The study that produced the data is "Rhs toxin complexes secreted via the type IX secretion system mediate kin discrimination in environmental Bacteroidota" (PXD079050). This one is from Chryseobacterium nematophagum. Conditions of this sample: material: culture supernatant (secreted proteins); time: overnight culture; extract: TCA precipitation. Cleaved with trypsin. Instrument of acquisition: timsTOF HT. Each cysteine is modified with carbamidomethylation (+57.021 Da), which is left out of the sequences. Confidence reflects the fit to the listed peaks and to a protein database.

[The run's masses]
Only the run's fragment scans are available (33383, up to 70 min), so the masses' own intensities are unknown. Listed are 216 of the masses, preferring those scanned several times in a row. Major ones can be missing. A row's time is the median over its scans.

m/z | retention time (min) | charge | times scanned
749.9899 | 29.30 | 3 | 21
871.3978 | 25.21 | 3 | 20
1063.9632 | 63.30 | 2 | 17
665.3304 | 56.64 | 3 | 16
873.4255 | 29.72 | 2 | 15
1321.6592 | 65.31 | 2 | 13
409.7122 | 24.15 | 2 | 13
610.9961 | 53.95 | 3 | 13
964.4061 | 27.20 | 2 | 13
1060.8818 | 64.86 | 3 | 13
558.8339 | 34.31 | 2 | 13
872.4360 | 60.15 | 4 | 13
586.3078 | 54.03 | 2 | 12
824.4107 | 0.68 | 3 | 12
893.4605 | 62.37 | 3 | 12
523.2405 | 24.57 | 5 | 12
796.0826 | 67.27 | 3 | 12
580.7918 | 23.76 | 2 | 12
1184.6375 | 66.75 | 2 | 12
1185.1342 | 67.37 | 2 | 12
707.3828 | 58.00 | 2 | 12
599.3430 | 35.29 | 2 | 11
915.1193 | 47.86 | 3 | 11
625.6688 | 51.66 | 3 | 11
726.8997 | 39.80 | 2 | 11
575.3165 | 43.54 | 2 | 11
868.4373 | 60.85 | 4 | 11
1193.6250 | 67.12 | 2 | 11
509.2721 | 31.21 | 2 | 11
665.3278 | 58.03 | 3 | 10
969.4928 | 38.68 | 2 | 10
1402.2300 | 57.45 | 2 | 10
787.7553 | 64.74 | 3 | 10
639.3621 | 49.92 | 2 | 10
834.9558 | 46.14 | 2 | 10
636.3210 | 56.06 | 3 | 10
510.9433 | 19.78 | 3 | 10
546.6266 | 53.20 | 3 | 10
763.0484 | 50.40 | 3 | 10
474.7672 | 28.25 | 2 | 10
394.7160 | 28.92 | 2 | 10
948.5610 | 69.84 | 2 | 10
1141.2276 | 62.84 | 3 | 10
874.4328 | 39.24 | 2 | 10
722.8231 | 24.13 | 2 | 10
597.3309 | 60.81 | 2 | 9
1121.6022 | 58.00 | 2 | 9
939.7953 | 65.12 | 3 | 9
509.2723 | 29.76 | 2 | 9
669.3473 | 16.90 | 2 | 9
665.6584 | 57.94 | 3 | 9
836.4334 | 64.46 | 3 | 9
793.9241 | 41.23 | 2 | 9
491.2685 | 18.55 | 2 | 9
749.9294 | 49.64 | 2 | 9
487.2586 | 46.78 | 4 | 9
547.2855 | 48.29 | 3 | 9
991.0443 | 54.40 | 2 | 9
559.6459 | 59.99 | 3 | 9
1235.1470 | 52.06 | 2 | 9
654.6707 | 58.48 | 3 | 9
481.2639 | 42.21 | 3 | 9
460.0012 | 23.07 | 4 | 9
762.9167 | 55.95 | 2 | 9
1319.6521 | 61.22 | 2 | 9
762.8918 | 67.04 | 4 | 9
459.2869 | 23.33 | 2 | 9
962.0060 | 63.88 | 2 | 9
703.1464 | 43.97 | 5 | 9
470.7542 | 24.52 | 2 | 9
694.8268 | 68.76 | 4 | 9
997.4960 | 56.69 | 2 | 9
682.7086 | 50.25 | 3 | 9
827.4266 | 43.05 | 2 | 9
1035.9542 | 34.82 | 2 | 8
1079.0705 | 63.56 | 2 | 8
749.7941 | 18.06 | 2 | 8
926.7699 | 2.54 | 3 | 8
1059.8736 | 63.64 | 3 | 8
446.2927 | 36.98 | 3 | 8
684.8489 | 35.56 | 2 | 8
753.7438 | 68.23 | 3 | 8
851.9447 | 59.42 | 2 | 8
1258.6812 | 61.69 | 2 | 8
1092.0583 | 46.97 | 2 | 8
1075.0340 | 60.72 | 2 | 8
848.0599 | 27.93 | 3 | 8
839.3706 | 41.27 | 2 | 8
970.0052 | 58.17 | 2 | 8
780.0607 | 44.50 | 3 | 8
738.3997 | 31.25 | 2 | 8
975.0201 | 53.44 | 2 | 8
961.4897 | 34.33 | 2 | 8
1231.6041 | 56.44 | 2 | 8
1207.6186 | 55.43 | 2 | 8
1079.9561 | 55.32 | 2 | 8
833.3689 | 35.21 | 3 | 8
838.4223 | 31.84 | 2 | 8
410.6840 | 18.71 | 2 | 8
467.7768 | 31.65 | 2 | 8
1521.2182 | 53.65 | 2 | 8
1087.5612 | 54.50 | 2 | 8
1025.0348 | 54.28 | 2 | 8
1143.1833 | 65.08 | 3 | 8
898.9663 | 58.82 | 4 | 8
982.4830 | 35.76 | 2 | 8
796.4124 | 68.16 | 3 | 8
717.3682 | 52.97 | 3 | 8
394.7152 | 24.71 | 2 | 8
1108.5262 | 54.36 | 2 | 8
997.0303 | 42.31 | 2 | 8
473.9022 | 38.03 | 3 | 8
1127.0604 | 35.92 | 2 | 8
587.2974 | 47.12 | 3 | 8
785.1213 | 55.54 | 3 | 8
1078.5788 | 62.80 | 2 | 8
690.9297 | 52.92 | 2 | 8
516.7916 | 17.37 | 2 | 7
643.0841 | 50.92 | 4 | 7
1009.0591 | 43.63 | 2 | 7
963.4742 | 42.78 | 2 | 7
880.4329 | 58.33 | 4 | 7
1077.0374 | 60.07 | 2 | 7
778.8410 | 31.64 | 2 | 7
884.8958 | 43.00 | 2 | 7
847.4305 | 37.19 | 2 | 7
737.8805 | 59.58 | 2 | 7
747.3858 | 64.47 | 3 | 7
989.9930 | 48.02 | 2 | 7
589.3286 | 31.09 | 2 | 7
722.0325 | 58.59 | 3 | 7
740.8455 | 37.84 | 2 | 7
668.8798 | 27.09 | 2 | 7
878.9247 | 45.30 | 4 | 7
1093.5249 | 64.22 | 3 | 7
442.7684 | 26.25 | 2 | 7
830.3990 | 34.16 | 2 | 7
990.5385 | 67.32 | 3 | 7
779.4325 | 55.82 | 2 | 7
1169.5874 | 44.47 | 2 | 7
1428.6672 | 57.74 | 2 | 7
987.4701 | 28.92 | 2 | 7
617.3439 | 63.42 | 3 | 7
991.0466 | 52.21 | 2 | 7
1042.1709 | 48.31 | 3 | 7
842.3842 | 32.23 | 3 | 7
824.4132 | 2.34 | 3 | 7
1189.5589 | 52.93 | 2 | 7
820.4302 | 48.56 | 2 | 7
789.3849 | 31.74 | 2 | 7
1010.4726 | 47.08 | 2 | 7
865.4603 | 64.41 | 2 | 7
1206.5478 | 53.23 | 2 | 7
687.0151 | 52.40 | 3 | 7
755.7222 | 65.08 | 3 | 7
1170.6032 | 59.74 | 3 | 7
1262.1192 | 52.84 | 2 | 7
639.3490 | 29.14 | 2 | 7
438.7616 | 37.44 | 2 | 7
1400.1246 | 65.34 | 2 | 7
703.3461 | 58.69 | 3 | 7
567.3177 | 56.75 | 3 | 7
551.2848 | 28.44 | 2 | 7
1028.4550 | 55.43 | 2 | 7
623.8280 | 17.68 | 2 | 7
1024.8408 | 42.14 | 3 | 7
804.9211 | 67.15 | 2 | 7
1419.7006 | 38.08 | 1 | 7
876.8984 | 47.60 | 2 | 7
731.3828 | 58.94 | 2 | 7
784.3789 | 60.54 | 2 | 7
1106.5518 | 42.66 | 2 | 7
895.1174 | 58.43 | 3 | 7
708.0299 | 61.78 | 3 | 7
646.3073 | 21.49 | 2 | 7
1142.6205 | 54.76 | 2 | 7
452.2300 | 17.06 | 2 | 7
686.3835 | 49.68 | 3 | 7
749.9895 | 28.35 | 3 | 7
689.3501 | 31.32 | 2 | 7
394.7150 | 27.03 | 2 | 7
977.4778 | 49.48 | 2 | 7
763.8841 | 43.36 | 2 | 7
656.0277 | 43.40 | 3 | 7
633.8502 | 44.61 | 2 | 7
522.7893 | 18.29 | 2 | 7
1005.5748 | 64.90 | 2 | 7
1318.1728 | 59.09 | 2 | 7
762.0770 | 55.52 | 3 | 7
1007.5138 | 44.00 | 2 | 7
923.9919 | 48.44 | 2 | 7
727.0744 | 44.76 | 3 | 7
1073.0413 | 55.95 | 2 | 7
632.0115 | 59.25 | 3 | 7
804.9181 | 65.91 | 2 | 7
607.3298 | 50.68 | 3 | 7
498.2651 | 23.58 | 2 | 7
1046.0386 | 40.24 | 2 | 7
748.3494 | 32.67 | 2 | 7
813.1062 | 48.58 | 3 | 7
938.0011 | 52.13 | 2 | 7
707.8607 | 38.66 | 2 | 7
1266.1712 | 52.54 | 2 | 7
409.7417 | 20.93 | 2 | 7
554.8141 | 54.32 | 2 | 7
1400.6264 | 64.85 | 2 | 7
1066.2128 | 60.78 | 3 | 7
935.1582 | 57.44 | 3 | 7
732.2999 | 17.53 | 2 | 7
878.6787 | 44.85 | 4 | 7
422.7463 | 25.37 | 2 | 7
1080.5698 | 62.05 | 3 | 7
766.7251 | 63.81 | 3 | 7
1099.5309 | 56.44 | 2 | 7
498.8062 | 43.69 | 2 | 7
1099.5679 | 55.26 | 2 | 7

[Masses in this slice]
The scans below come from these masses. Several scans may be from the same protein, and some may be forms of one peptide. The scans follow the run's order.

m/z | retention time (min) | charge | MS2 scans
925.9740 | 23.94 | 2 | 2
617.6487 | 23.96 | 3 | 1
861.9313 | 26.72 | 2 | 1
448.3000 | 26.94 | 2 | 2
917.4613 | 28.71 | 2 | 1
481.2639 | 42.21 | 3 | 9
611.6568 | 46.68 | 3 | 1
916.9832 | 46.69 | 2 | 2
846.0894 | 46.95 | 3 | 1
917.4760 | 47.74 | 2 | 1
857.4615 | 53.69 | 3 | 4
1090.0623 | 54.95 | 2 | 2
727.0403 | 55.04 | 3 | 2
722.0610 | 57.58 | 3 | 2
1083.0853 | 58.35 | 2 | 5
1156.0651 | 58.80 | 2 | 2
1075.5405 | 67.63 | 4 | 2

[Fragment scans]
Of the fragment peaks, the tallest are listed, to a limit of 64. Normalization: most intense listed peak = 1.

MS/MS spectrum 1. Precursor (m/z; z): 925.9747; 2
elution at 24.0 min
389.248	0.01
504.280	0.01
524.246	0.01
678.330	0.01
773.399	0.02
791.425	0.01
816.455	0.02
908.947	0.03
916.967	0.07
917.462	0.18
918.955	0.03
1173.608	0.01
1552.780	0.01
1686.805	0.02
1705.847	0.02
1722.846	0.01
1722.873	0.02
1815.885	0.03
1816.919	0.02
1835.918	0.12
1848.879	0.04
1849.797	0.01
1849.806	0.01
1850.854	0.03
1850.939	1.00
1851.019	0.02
Proposed sequence: QGINQHLEDVNVDNKK - 90%
Assignments: y3 389.248; y4 504.280; y7 816.455; y10 1173.608; y13 1552.780; y15 1722.873; b6 678.330; y15-NH3 1705.847; b5-NH3 524.246; b7-H2O 773.399; b15-H2O 1686.805; p-H2O^2 916.967; p-NH3^2 917.462; p 1850.939

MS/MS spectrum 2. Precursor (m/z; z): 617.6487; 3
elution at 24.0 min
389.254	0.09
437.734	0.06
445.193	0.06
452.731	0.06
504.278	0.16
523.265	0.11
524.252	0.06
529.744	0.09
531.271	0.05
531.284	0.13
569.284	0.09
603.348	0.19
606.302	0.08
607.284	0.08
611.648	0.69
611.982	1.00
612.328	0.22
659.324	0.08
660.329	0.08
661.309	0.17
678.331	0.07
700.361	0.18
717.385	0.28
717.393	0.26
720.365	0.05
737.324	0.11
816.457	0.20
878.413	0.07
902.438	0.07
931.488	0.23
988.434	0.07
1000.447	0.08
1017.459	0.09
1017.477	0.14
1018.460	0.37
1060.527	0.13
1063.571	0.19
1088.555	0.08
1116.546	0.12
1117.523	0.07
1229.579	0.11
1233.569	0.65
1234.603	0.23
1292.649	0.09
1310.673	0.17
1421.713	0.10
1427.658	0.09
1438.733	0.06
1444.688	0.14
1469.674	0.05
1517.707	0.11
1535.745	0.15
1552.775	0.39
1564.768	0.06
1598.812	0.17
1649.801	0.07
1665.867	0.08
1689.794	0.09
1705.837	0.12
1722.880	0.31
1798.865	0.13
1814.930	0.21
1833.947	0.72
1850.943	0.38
The same neutral mass as scan 1, in a different charge state and at about the same time. The peaks in common include that scan's b6, y3, y4, y7, y13 and y15.
Proposed sequence: QGINQHLEDVNVDNKK - 99%
Assignments: y3 389.254; y4 504.278; y5 603.348; y6 717.385; y7 816.457; y8 931.488; y9 1060.527; y11 1310.673; y12 1438.733; y13 1552.775; y14 1665.867; y15 1722.880; b6 678.331; y6-NH3 700.361; y11-H2O 1292.649; y12-NH3 1421.713; y13-NH3 1535.745; y15-NH3 1705.837; b5-H2O 523.265; b5-NH3 524.252; b6-H2O 660.329; b6-NH3 661.309; b8-H2O 902.438; b9-H2O 1017.477; b9-NH3 1018.460; b10-H2O 1116.546; b10-NH3 1117.523; b13-H2O 1444.688; p-H2O^3 611.648; p-NH3^3 611.982; p 1850.943

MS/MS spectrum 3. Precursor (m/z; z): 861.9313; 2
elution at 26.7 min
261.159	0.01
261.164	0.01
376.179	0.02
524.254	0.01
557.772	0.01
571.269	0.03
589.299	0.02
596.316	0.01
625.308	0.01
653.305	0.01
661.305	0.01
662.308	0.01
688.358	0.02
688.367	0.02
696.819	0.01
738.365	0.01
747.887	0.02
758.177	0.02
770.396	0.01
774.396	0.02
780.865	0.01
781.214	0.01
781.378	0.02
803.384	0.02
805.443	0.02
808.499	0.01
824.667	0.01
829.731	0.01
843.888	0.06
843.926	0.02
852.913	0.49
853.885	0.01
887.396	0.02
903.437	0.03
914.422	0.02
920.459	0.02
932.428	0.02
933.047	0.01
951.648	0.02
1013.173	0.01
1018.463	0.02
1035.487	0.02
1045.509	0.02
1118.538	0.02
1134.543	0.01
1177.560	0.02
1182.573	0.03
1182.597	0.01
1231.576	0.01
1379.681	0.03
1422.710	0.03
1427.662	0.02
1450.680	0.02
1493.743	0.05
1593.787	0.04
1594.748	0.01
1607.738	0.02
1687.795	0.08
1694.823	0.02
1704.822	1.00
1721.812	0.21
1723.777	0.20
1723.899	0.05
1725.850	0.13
Relative to scan 1, this peptide measures about 128.09 Da lighter. Shifted by that mass: that scan's y3 to 261.159 (y2 here), y7 to 688.358 (y6 here), y10 to 1045.509 (y9 here).
Proposed sequence: QGINQHLEDVNVDNK - 99%
Assignments: y2 261.159; y3 376.179; y5 589.299; y6 688.358; y7 803.384; y8 932.428; y9 1045.509; y10 1182.573; b8 920.459; b9 1035.487; b10 1134.543; y8-H2O 914.422; b5-NH3 524.254; b6-NH3 661.305; b7-NH3 774.396; b8-NH3 903.437; b9-NH3 1018.463; b11-NH3 1231.576; p-H2O^2 852.913

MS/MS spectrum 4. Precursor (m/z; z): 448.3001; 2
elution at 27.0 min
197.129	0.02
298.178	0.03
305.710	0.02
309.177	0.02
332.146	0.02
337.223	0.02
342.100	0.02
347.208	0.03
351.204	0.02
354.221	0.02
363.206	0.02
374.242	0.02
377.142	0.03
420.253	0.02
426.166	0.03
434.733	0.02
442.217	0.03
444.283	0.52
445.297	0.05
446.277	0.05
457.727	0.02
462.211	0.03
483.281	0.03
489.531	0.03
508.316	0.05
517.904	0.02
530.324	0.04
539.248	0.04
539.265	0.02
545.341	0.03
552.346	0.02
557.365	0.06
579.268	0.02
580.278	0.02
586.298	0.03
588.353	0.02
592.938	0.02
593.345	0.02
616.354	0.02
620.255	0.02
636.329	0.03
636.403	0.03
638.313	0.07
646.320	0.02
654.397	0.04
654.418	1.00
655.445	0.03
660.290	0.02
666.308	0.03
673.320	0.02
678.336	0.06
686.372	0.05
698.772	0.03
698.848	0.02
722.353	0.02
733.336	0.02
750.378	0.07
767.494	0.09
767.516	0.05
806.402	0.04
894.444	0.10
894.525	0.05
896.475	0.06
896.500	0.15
Proposed sequence: KIPIPVTK - 85%
Assignments: y4 444.283; y5 557.365; y6 654.418; y7 767.494; y6-H2O 636.403; int(PV) 197.129; int(PVT) 298.178; int(PIPVT) 508.316

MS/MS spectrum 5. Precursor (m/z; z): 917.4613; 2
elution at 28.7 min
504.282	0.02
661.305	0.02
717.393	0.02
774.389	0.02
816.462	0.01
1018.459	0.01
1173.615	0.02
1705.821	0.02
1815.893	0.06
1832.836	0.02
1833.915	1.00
Against scan 2, this peptide measures about 17.02 Da lighter. Shared peaks include that scan's y4, y6 and y7. Shifted by that mass: scan 2's b6 to 661.305.
Proposed sequence: [-17.0265]-QGINQHLEDVNVDNKK - 90%
Assignments: y4 504.282; y6 717.393; y7 816.462; y10 1173.615; b6 661.305; b7 774.389; b9 1018.459; p 1833.915

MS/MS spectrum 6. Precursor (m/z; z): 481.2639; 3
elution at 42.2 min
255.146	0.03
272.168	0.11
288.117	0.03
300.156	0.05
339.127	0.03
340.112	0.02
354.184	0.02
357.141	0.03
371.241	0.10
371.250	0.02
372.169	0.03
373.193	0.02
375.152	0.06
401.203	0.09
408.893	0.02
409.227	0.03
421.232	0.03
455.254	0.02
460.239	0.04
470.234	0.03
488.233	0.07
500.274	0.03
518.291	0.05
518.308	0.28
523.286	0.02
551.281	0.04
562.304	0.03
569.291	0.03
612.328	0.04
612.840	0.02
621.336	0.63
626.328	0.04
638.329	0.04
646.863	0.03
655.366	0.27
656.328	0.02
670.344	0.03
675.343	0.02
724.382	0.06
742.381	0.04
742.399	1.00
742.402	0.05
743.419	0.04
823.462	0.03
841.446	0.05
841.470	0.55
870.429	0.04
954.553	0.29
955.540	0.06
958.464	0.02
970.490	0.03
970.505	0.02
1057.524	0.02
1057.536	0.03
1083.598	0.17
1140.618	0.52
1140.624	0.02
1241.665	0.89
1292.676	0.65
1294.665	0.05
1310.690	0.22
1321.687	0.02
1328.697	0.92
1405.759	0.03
Proposed sequence: LSTGELVSHFVPR - 99%
Assignments: y2 272.168; y3 371.241; y4 518.308; y5 655.366; y6 742.399; y7 841.470; y7^2 421.232; y8 954.553; y9 1083.598; y10 1140.618; y11 1241.665; y11^2 621.336; y12 1328.697; b5 488.233; y2-NH3 255.146; y6-H2O 724.382; y7-H2O 823.462; y10-NH3^2 562.304; y11-H2O^2 612.328; y12-H2O 1310.690; a5 460.239; int(TGE) 288.117; int(GEL) 300.156; int(SHF) 372.169; int(STGE) 375.152; int(TGEL) 401.203

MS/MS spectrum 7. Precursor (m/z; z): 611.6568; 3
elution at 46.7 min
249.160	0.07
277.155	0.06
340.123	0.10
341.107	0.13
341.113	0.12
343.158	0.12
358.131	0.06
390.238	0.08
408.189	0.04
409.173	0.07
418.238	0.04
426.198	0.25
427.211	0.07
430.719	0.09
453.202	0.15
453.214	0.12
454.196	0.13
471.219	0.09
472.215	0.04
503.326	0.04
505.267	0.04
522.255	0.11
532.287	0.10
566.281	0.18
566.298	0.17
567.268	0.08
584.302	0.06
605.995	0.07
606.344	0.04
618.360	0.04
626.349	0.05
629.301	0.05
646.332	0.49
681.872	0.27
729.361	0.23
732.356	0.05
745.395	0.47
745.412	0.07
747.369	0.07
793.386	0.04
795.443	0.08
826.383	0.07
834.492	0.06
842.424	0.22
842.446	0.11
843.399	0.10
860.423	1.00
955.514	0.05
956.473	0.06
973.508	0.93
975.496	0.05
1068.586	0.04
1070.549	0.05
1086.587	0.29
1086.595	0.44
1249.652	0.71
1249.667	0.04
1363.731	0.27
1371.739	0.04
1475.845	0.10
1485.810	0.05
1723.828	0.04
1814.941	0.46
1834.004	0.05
Proposed sequence: QDNILYLIDVNNKDR - 99%
Assignments: y3 418.238; y4 532.287; y5 646.332; y6 745.395; y7 860.423; y7^2 430.719; y8 973.508; y9 1086.587; y10 1249.652; y11^2 681.872; y12 1475.845; y13^2 795.443; b3 358.131; b4 471.219; b5 584.302; b6 747.369; y5-NH3 629.301; y7-H2O 842.424; y7-NH3 843.399; y8-NH3 956.473; y9-H2O 1068.586; b3-H2O 340.123; b3-NH3 341.107; b4-H2O 453.214; b4-NH3 454.196; b5-H2O 566.298; b5-NH3 567.268; b6-H2O 729.361; b7-H2O 842.446; b8-H2O 955.514; b9-H2O 1070.549; int(LY-CO) 249.160; int(LY) 277.155; int(ILY) 390.238; int(NNKD) 472.215; int(ILYL) 503.326; int(YLID) 505.267

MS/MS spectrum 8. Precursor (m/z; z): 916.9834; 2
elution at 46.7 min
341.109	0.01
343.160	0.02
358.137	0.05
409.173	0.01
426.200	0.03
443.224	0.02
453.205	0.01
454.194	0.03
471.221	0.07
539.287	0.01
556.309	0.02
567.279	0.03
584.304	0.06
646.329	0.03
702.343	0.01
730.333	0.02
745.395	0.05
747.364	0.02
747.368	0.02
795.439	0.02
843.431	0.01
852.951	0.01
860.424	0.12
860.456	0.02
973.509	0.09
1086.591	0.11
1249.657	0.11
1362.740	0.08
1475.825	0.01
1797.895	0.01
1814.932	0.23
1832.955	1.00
The same neutral mass as scan 7, in a different charge state and at about the same time. The peaks in common include that scan's y5, y6, y7, y8, y9, y10, y12 and y13^2.
Proposed sequence: QDNILYLIDVNNKDR - 99%
Assignments: y5 646.329; y6 745.395; y7 860.424; y8 973.509; y9 1086.591; y10 1249.657; y11 1362.740; y12 1475.825; y13^2 795.439; y14^2 852.951; b3 358.137; b4 471.221; b5 584.304; b6 747.368; b7 860.456; b3-NH3 341.109; b4-H2O 453.205; b4-NH3 454.194; b5-NH3 567.279; b7-NH3 843.431; a4 443.224; a5 556.309; p 1832.955; int(DNI) 343.160

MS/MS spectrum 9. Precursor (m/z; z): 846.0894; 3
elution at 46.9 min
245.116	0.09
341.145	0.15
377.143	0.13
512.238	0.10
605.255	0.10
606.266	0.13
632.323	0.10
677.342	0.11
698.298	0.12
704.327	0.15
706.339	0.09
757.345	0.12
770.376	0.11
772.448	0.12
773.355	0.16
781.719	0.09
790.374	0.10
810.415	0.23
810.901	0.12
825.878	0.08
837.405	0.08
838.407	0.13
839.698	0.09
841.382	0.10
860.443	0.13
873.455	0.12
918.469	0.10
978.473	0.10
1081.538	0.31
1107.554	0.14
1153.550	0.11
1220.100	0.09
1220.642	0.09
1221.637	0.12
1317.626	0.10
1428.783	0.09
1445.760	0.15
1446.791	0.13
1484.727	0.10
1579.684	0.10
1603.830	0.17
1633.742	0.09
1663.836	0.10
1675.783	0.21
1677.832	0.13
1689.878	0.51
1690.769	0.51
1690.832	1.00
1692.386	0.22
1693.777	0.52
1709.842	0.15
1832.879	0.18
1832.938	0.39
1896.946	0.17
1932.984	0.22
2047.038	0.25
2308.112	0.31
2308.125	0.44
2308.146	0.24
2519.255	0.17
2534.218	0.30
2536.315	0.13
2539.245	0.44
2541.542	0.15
Proposed sequence: VEFNDVNVDNGILYAVGGDKNGAR - 90%
Assignments: y9 873.455; y11 1107.554; y12 1220.642; y16^2 810.415; y18 1832.938; y20 2047.038; y22 2308.125; b5 605.255; b6 704.327; y8-NH3 757.345; y12 iso1 1221.637

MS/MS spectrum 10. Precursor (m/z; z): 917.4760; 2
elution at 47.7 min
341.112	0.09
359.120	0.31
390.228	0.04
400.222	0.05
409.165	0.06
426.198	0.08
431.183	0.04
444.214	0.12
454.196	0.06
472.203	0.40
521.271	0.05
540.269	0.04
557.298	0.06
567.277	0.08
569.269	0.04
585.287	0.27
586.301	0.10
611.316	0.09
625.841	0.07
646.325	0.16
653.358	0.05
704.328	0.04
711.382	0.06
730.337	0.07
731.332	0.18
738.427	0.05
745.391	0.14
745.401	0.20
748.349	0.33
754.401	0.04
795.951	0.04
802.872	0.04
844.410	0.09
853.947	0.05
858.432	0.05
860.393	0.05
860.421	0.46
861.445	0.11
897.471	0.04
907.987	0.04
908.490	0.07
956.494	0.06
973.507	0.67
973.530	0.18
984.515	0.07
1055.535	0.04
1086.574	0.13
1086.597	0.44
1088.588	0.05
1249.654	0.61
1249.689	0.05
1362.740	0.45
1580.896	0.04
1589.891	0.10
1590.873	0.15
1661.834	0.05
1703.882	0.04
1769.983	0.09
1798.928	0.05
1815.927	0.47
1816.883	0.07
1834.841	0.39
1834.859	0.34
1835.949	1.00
Against scan 8, this peptide measures about 0.99 Da heavier. Shared peaks include that scan's y5, y6, y7, y8, y9, y10 and y11. Shifted by that mass: scan 8's b3 to 359.120, b4 to 472.203, b5 to 585.287, b6 to 748.349, b7 to 861.445.
Proposed sequence: Q[+0.9840]DNILYLIDVNNKDR - 75%; else QDN[+0.9840]ILYLIDVNNKDR - 25%
Assignments, taking the likeliest candidate: y5 646.325; y6 745.391; y7 860.421; y8 973.507; y9 1086.597; y10 1249.654; y11 1362.740; y12^2 738.427; y13 1589.891; b3 359.120; b4 472.203; b5 585.287; b6 748.349; b7 861.445; b3-H2O 341.112; b4-H2O 454.196; b5-H2O 567.277; b6-H2O 730.337; b6-NH3 731.332; b7-NH3 844.410; b8-H2O 956.494

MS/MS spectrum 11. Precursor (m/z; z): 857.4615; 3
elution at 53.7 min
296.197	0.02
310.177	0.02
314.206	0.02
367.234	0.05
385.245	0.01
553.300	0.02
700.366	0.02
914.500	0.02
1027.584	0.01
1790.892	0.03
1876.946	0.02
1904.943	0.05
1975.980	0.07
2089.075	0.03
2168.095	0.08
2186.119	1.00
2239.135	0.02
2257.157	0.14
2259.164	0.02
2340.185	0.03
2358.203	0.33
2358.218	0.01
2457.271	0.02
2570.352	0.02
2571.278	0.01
Proposed sequence: LVTAPLANGTFNTQDLTLFKDYK - 99%
Assignments: y2 310.177; y4 553.300; y5 700.366; y7 914.500; y8 1027.584; y15 1790.892; y16 1904.943; y17 1975.980; y18 2089.075; y19 2186.119; y20 2257.157; y21 2358.203; y22 2457.271; b3 314.206; b4 385.245; y19-H2O 2168.095; y20-H2O 2239.135; y21-H2O 2340.185; b3-H2O 296.197; b4-H2O 367.234; p 2570.352

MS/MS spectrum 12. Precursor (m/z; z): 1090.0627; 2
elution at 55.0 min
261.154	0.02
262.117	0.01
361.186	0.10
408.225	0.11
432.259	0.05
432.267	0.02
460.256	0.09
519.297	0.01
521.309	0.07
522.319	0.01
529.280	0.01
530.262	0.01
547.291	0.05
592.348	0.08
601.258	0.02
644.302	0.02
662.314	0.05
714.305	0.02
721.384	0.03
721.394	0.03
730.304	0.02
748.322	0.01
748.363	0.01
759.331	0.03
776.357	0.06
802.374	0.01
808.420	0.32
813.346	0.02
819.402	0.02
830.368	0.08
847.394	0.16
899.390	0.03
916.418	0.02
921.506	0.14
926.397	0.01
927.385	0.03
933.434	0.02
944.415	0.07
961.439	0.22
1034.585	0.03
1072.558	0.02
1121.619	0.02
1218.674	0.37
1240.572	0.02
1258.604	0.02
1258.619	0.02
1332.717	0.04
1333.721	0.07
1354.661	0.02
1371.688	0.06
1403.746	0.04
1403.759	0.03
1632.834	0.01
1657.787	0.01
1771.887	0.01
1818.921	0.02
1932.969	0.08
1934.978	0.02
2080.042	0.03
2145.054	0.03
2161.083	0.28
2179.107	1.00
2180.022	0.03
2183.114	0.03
Proposed sequence: VFNVSDNANPSLISEAIFNK - 99%
Assignments: y2 261.154; y3 408.225; y4 521.309; y5 592.348; y6 721.384; y7 808.420; y8 921.506; y9 1034.585; y10 1121.619; y11 1218.674; y12 1332.717; y13 1403.759; y15 1632.834; y17 1818.921; y18 1932.969; y19 2080.042; b3 361.186; b4 460.256; b5 547.291; b6 662.314; b7 776.357; b8 847.394; b9 961.439; b12 1258.604; b13 1371.688; b17 1771.887; b5-H2O 529.280; b5-NH3 530.262; b6-H2O 644.302; b7-NH3 759.331; b8-NH3 830.368; b9-NH3 944.415; b13-NH3 1354.661; a4 432.259; a5 519.297; a7 748.363; a8 819.402; p 2179.107; int(FN) 262.117; y12 iso1 1333.721

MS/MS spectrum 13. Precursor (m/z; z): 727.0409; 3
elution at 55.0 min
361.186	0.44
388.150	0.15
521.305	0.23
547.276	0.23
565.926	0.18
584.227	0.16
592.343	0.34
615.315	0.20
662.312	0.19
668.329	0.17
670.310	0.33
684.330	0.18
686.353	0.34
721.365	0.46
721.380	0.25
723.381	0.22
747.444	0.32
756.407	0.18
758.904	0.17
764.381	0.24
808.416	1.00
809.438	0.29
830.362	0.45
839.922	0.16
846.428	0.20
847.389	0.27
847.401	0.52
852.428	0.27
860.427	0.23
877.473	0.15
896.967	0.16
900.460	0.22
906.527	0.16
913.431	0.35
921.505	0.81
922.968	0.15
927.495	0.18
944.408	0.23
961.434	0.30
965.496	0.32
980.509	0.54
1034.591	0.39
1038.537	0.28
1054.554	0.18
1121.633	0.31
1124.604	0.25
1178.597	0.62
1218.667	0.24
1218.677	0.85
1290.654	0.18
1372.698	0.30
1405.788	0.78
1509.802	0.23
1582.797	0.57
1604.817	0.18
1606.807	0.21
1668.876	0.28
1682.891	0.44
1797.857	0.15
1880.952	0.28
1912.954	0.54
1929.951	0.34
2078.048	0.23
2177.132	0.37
Same neutral mass as scan 12, at another charge and at about the same time. Shared peaks include that scan's b9, y4, y5, y6, y7, y8, y9 and y11.
Proposed sequence: VFNVSDNANPSLISEAIFNK - 99%
Assignments: y4 521.305; y5 592.343; y6 721.380; y7 808.416; y8 921.505; y9 1034.591; y11 1218.677; y16^2 860.427; b3 361.186; b6 662.312; b8 847.389; b9 961.434; b8-NH3 830.362; b9-NH3 944.408; p-NH3^3 721.365

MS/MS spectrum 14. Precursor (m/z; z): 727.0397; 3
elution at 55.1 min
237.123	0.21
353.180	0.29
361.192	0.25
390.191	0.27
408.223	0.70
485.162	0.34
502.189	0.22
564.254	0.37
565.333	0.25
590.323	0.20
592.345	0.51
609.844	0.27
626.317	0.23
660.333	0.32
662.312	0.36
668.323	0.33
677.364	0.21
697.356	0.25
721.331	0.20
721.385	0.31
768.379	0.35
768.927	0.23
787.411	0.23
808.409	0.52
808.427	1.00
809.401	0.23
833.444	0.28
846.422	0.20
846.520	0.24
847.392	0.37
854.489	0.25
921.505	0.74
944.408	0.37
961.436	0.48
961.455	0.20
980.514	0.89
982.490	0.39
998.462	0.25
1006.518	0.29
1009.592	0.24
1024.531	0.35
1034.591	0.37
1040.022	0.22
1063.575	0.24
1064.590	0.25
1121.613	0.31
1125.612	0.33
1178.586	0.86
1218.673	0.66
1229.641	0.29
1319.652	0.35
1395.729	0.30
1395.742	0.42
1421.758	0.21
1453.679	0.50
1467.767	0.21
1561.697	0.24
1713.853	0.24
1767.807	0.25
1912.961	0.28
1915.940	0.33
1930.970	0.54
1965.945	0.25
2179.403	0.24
The same precursor as scan 13 and at about the same time. The peaks in common include scan 13's b8, b9, y5, y6, y7, y8, y9 and y11.
Proposed sequence: VFNVSDNANPSLISEAIFNK - 99%
Assignments: y3 408.223; y5 592.345; y6 721.385; y7 808.427; y8 921.505; y9 1034.591; y10 1121.613; y11 1218.673; y11^2 609.844; b3 361.192; b6 662.312; b8 847.392; b9 961.436; y15-NH3^2 808.409; y18-NH3 1915.940; b9-NH3 944.408

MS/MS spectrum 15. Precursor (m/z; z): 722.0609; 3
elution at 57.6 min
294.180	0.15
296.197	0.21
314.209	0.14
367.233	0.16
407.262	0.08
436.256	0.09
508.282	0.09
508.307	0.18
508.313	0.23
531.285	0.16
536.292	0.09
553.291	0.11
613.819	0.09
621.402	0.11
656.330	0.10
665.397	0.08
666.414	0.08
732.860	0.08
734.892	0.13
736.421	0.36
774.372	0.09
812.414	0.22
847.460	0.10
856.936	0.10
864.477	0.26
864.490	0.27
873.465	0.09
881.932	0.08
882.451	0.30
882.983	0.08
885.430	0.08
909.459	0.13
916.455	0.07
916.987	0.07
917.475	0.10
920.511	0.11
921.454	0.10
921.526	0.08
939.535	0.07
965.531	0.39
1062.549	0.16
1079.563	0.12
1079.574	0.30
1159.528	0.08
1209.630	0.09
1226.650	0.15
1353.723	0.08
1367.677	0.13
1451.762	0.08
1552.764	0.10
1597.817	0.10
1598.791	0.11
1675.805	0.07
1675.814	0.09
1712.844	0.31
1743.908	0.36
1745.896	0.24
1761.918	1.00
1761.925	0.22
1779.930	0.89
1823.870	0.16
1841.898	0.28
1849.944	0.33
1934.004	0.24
Proposed sequence: LVTAPLANGTFNTQDLTLFK - 99%
Assignments: y2 294.180; y3 407.262; y4 508.313; y5 621.402; y6 736.421; y7 864.477; y8 965.531; y9 1079.574; y10 1226.650; y10^2 613.819; y16 1779.930; b3 314.209; b7 666.414; y7-NH3 847.460; y9-NH3 1062.549; y9-H2O^2 531.285; y10-NH3 1209.630; y12-NH3 1367.677; y14-NH3 1552.764; y16-H2O 1761.918; y17-H2O^2 916.987; y17-NH3^2 917.475; y18-H2O 1934.004; b3-H2O 296.197; b4-H2O 367.233; b10-H2O 920.511

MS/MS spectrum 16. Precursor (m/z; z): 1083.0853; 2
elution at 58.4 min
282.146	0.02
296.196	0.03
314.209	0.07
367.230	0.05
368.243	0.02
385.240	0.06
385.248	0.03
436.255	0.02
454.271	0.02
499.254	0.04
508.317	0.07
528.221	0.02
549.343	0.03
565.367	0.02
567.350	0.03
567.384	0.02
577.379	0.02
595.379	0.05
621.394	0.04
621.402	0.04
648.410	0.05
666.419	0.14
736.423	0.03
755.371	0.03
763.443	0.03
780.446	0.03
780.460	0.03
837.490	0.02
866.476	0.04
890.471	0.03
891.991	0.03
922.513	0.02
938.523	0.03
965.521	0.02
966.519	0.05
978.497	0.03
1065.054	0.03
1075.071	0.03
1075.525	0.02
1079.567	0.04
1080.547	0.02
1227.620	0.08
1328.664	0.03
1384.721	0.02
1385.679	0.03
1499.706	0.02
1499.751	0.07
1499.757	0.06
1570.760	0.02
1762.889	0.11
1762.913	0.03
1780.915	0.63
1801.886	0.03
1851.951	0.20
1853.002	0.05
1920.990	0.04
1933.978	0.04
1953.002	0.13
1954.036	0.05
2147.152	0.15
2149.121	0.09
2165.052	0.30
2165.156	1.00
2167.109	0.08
Against scan 15, the neutral mass is about 1.00 Da heavier. The peaks in common include scan 15's b3, b7, y4, y5 and y6. Shifted by that mass: scan 15's y8 to 966.519, y9 to 1080.547, y10 to 1227.620, y16 to 1780.915.
Proposed sequence: LVTAPLANGTFNTQ[+0.9840]DLTLFK - 75%; else LVTAPLANGTFN[+0.9840]TQDLTLFK - 20%
Assignments, taking the likeliest candidate: y4 508.317; y5 621.394; y6 736.423; y8 966.519; y9 1080.547; y10 1227.620; y11 1328.664; y12 1385.679; y13 1499.751; y14 1570.760; y16 1780.915; y17 1851.951; y18 1953.002; b3 314.209; b4 385.248; b6 595.379; b7 666.419; b8 780.460; b9 837.490; b10 938.523; y16-H2O 1762.889; b3-H2O 296.196; b4-H2O 367.230; b6-H2O 577.379; b7-H2O 648.410; b8-NH3 763.443; a6 567.384; p 2165.156

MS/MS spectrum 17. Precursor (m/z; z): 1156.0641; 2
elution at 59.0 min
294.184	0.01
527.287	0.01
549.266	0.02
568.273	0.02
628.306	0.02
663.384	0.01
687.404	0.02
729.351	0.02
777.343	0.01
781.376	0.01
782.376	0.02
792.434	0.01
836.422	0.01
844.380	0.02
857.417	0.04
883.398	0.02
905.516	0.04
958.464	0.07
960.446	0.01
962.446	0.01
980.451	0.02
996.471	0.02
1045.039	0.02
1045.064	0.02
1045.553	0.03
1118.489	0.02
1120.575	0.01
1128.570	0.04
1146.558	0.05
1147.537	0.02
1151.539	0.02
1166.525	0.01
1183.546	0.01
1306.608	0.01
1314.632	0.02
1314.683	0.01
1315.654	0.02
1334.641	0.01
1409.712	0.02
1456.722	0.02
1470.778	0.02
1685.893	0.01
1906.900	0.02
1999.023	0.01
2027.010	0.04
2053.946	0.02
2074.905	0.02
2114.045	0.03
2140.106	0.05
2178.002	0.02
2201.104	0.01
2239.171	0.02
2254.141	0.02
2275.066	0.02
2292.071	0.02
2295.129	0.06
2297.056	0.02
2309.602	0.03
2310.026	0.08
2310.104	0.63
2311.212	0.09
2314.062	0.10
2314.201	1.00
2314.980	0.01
Proposed sequence: GSIFYN[+0.9840]NSLWAVTGATGGGYFK - 35%; else GSIFYNN[+0.9840]SLWAVTGATGGGYFK - 30%; else GSIFYNNSLWAVTGATGGGYFK selected as M+1 - 10%
Assignments, taking the likeliest candidate: y2 294.184; y6 628.306; y7 729.351; y9 857.417; y10 958.464; y12 1128.570; y13 1314.632; y18 1906.900; y19 2053.946; b5 568.273; b10 1183.546; y8-H2O 782.376; y14-H2O 1409.712; b9-NH3 980.451; b10-NH3 1166.525; p-NH3^2 1147.537

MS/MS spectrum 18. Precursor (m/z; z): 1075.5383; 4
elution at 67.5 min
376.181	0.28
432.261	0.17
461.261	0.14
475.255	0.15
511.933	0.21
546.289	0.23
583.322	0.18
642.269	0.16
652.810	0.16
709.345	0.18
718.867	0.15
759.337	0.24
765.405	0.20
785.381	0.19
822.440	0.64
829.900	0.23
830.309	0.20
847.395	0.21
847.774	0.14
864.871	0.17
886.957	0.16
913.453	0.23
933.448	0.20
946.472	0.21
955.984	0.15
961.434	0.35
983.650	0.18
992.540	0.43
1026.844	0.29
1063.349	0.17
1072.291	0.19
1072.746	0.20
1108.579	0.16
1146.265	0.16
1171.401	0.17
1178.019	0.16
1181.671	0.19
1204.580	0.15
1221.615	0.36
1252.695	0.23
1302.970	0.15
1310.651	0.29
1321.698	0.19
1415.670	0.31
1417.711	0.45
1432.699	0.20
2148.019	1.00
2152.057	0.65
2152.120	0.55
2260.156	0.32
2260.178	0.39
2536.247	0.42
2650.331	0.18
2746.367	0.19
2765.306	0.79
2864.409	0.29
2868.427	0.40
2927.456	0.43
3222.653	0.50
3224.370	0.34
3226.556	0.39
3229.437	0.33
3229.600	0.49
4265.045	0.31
Proposed sequence: VFNVSDNANPSLISEAIFNKVEFNDVNVDNGILYAVGGDK selected as M+1 - 60%; else VFNVSDNANPSLISEAIFNKVEFNDVN[+0.9840]VDNGILYAVGGDK - 10%; else VFNVSDNANPSLISEAIFNKVEFN[+0.9840]DVNVDNGILYAVGGDK - 10%; else VFNVSDNANPSLISEAIFN[+0.9840]KVEFNDVNVDNGILYAVGGDK - 5%
Assignments, taking the likeliest candidate: y4 376.181; y5 475.255; y6 546.289; y7 709.345; y8 822.440; y10 992.540; y12 1221.615; y27 2927.456; b8 847.395; b9 961.434; b21 2260.156; b23 2536.247; b24 2650.331; b25 2765.306; b26 2864.409; b26^2 1432.699; y12-NH3 1204.580; y14-NH3 1417.711; y18-H2O^2 946.472; y30-H2O 3222.653; b7-NH3 759.337; a9 933.448

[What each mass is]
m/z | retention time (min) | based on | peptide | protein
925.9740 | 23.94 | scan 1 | QGINQHLEDVNVDNKK | Uncharacterized protein (A0A3M7L818)
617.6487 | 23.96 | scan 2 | QGINQHLEDVNVDNKK | Uncharacterized protein (A0A3M7L818)
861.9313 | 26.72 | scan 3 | QGINQHLEDVNVDNK | Uncharacterized protein (A0A3M7L818)
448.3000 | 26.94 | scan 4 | KIPIPVTK | Uncharacterized protein (A0A3M7L818)
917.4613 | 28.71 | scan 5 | [-17.0265]-QGINQHLEDVNVDNKK | Uncharacterized protein (A0A3M7L818)
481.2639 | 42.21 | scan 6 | LSTGELVSHFVPR | Uncharacterized protein (A0A3M7LFH3)
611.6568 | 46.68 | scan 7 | QDNILYLIDVNNKDR | Uncharacterized protein (A0A3M7L818)
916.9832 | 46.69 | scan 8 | QDNILYLIDVNNKDR | Uncharacterized protein (A0A3M7L818)
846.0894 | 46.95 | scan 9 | VEFNDVNVDNGILYAVGGDKNGAR | Uncharacterized protein (A0A3M7LFH3)
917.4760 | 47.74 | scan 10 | Q[+0.9840]DNILYLIDVNNKDR (site uncertain) | Uncharacterized protein (A0A3M7L818)
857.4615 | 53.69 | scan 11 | LVTAPLANGTFNTQDLTLFKDYK | Uncharacterized protein (A0A3M7LFH3)
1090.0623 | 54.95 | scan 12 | VFNVSDNANPSLISEAIFNK | Uncharacterized protein (A0A3M7LFH3)
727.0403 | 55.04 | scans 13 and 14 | VFNVSDNANPSLISEAIFNK | Uncharacterized protein (A0A3M7LFH3)
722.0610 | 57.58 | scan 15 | LVTAPLANGTFNTQDLTLFK | Uncharacterized protein (A0A3M7LFH3)
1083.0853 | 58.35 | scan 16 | LVTAPLANGTFNTQ[+0.9840]DLTLFK (site uncertain) | Uncharacterized protein (A0A3M7LFH3)
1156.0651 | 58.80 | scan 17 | GSIFYN[+0.9840]NSLWAVTGATGGGYFK (only a guess) | Uncharacterized protein (A0A3M7LFH3), if the peptide is right
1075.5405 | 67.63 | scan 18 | VFNVSDNANPSLISEAIFNKVEFNDVNVDNGILYAVGGDK selected as M+1 (modification uncertain) | Uncharacterized protein (A0A3M7LFH3)

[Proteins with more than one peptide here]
- Scans 1, 2, 3, 4, 5, 7, 8 and 10: 4 peptides of Uncharacterized protein (D1632_15090, A0A3M7L818). These scans cover residues 35-50, 114-121 and 128-142 of its 152 residues.
- Scans 6, 9, 11, 12, 13, 14, 15, 16 and 18: 6 peptides of Uncharacterized protein (D1632_05035, A0A3M7LFH3). These scans cover residues 454-520 and 641-653 of its 733 residues. Scan 17 may belong here too.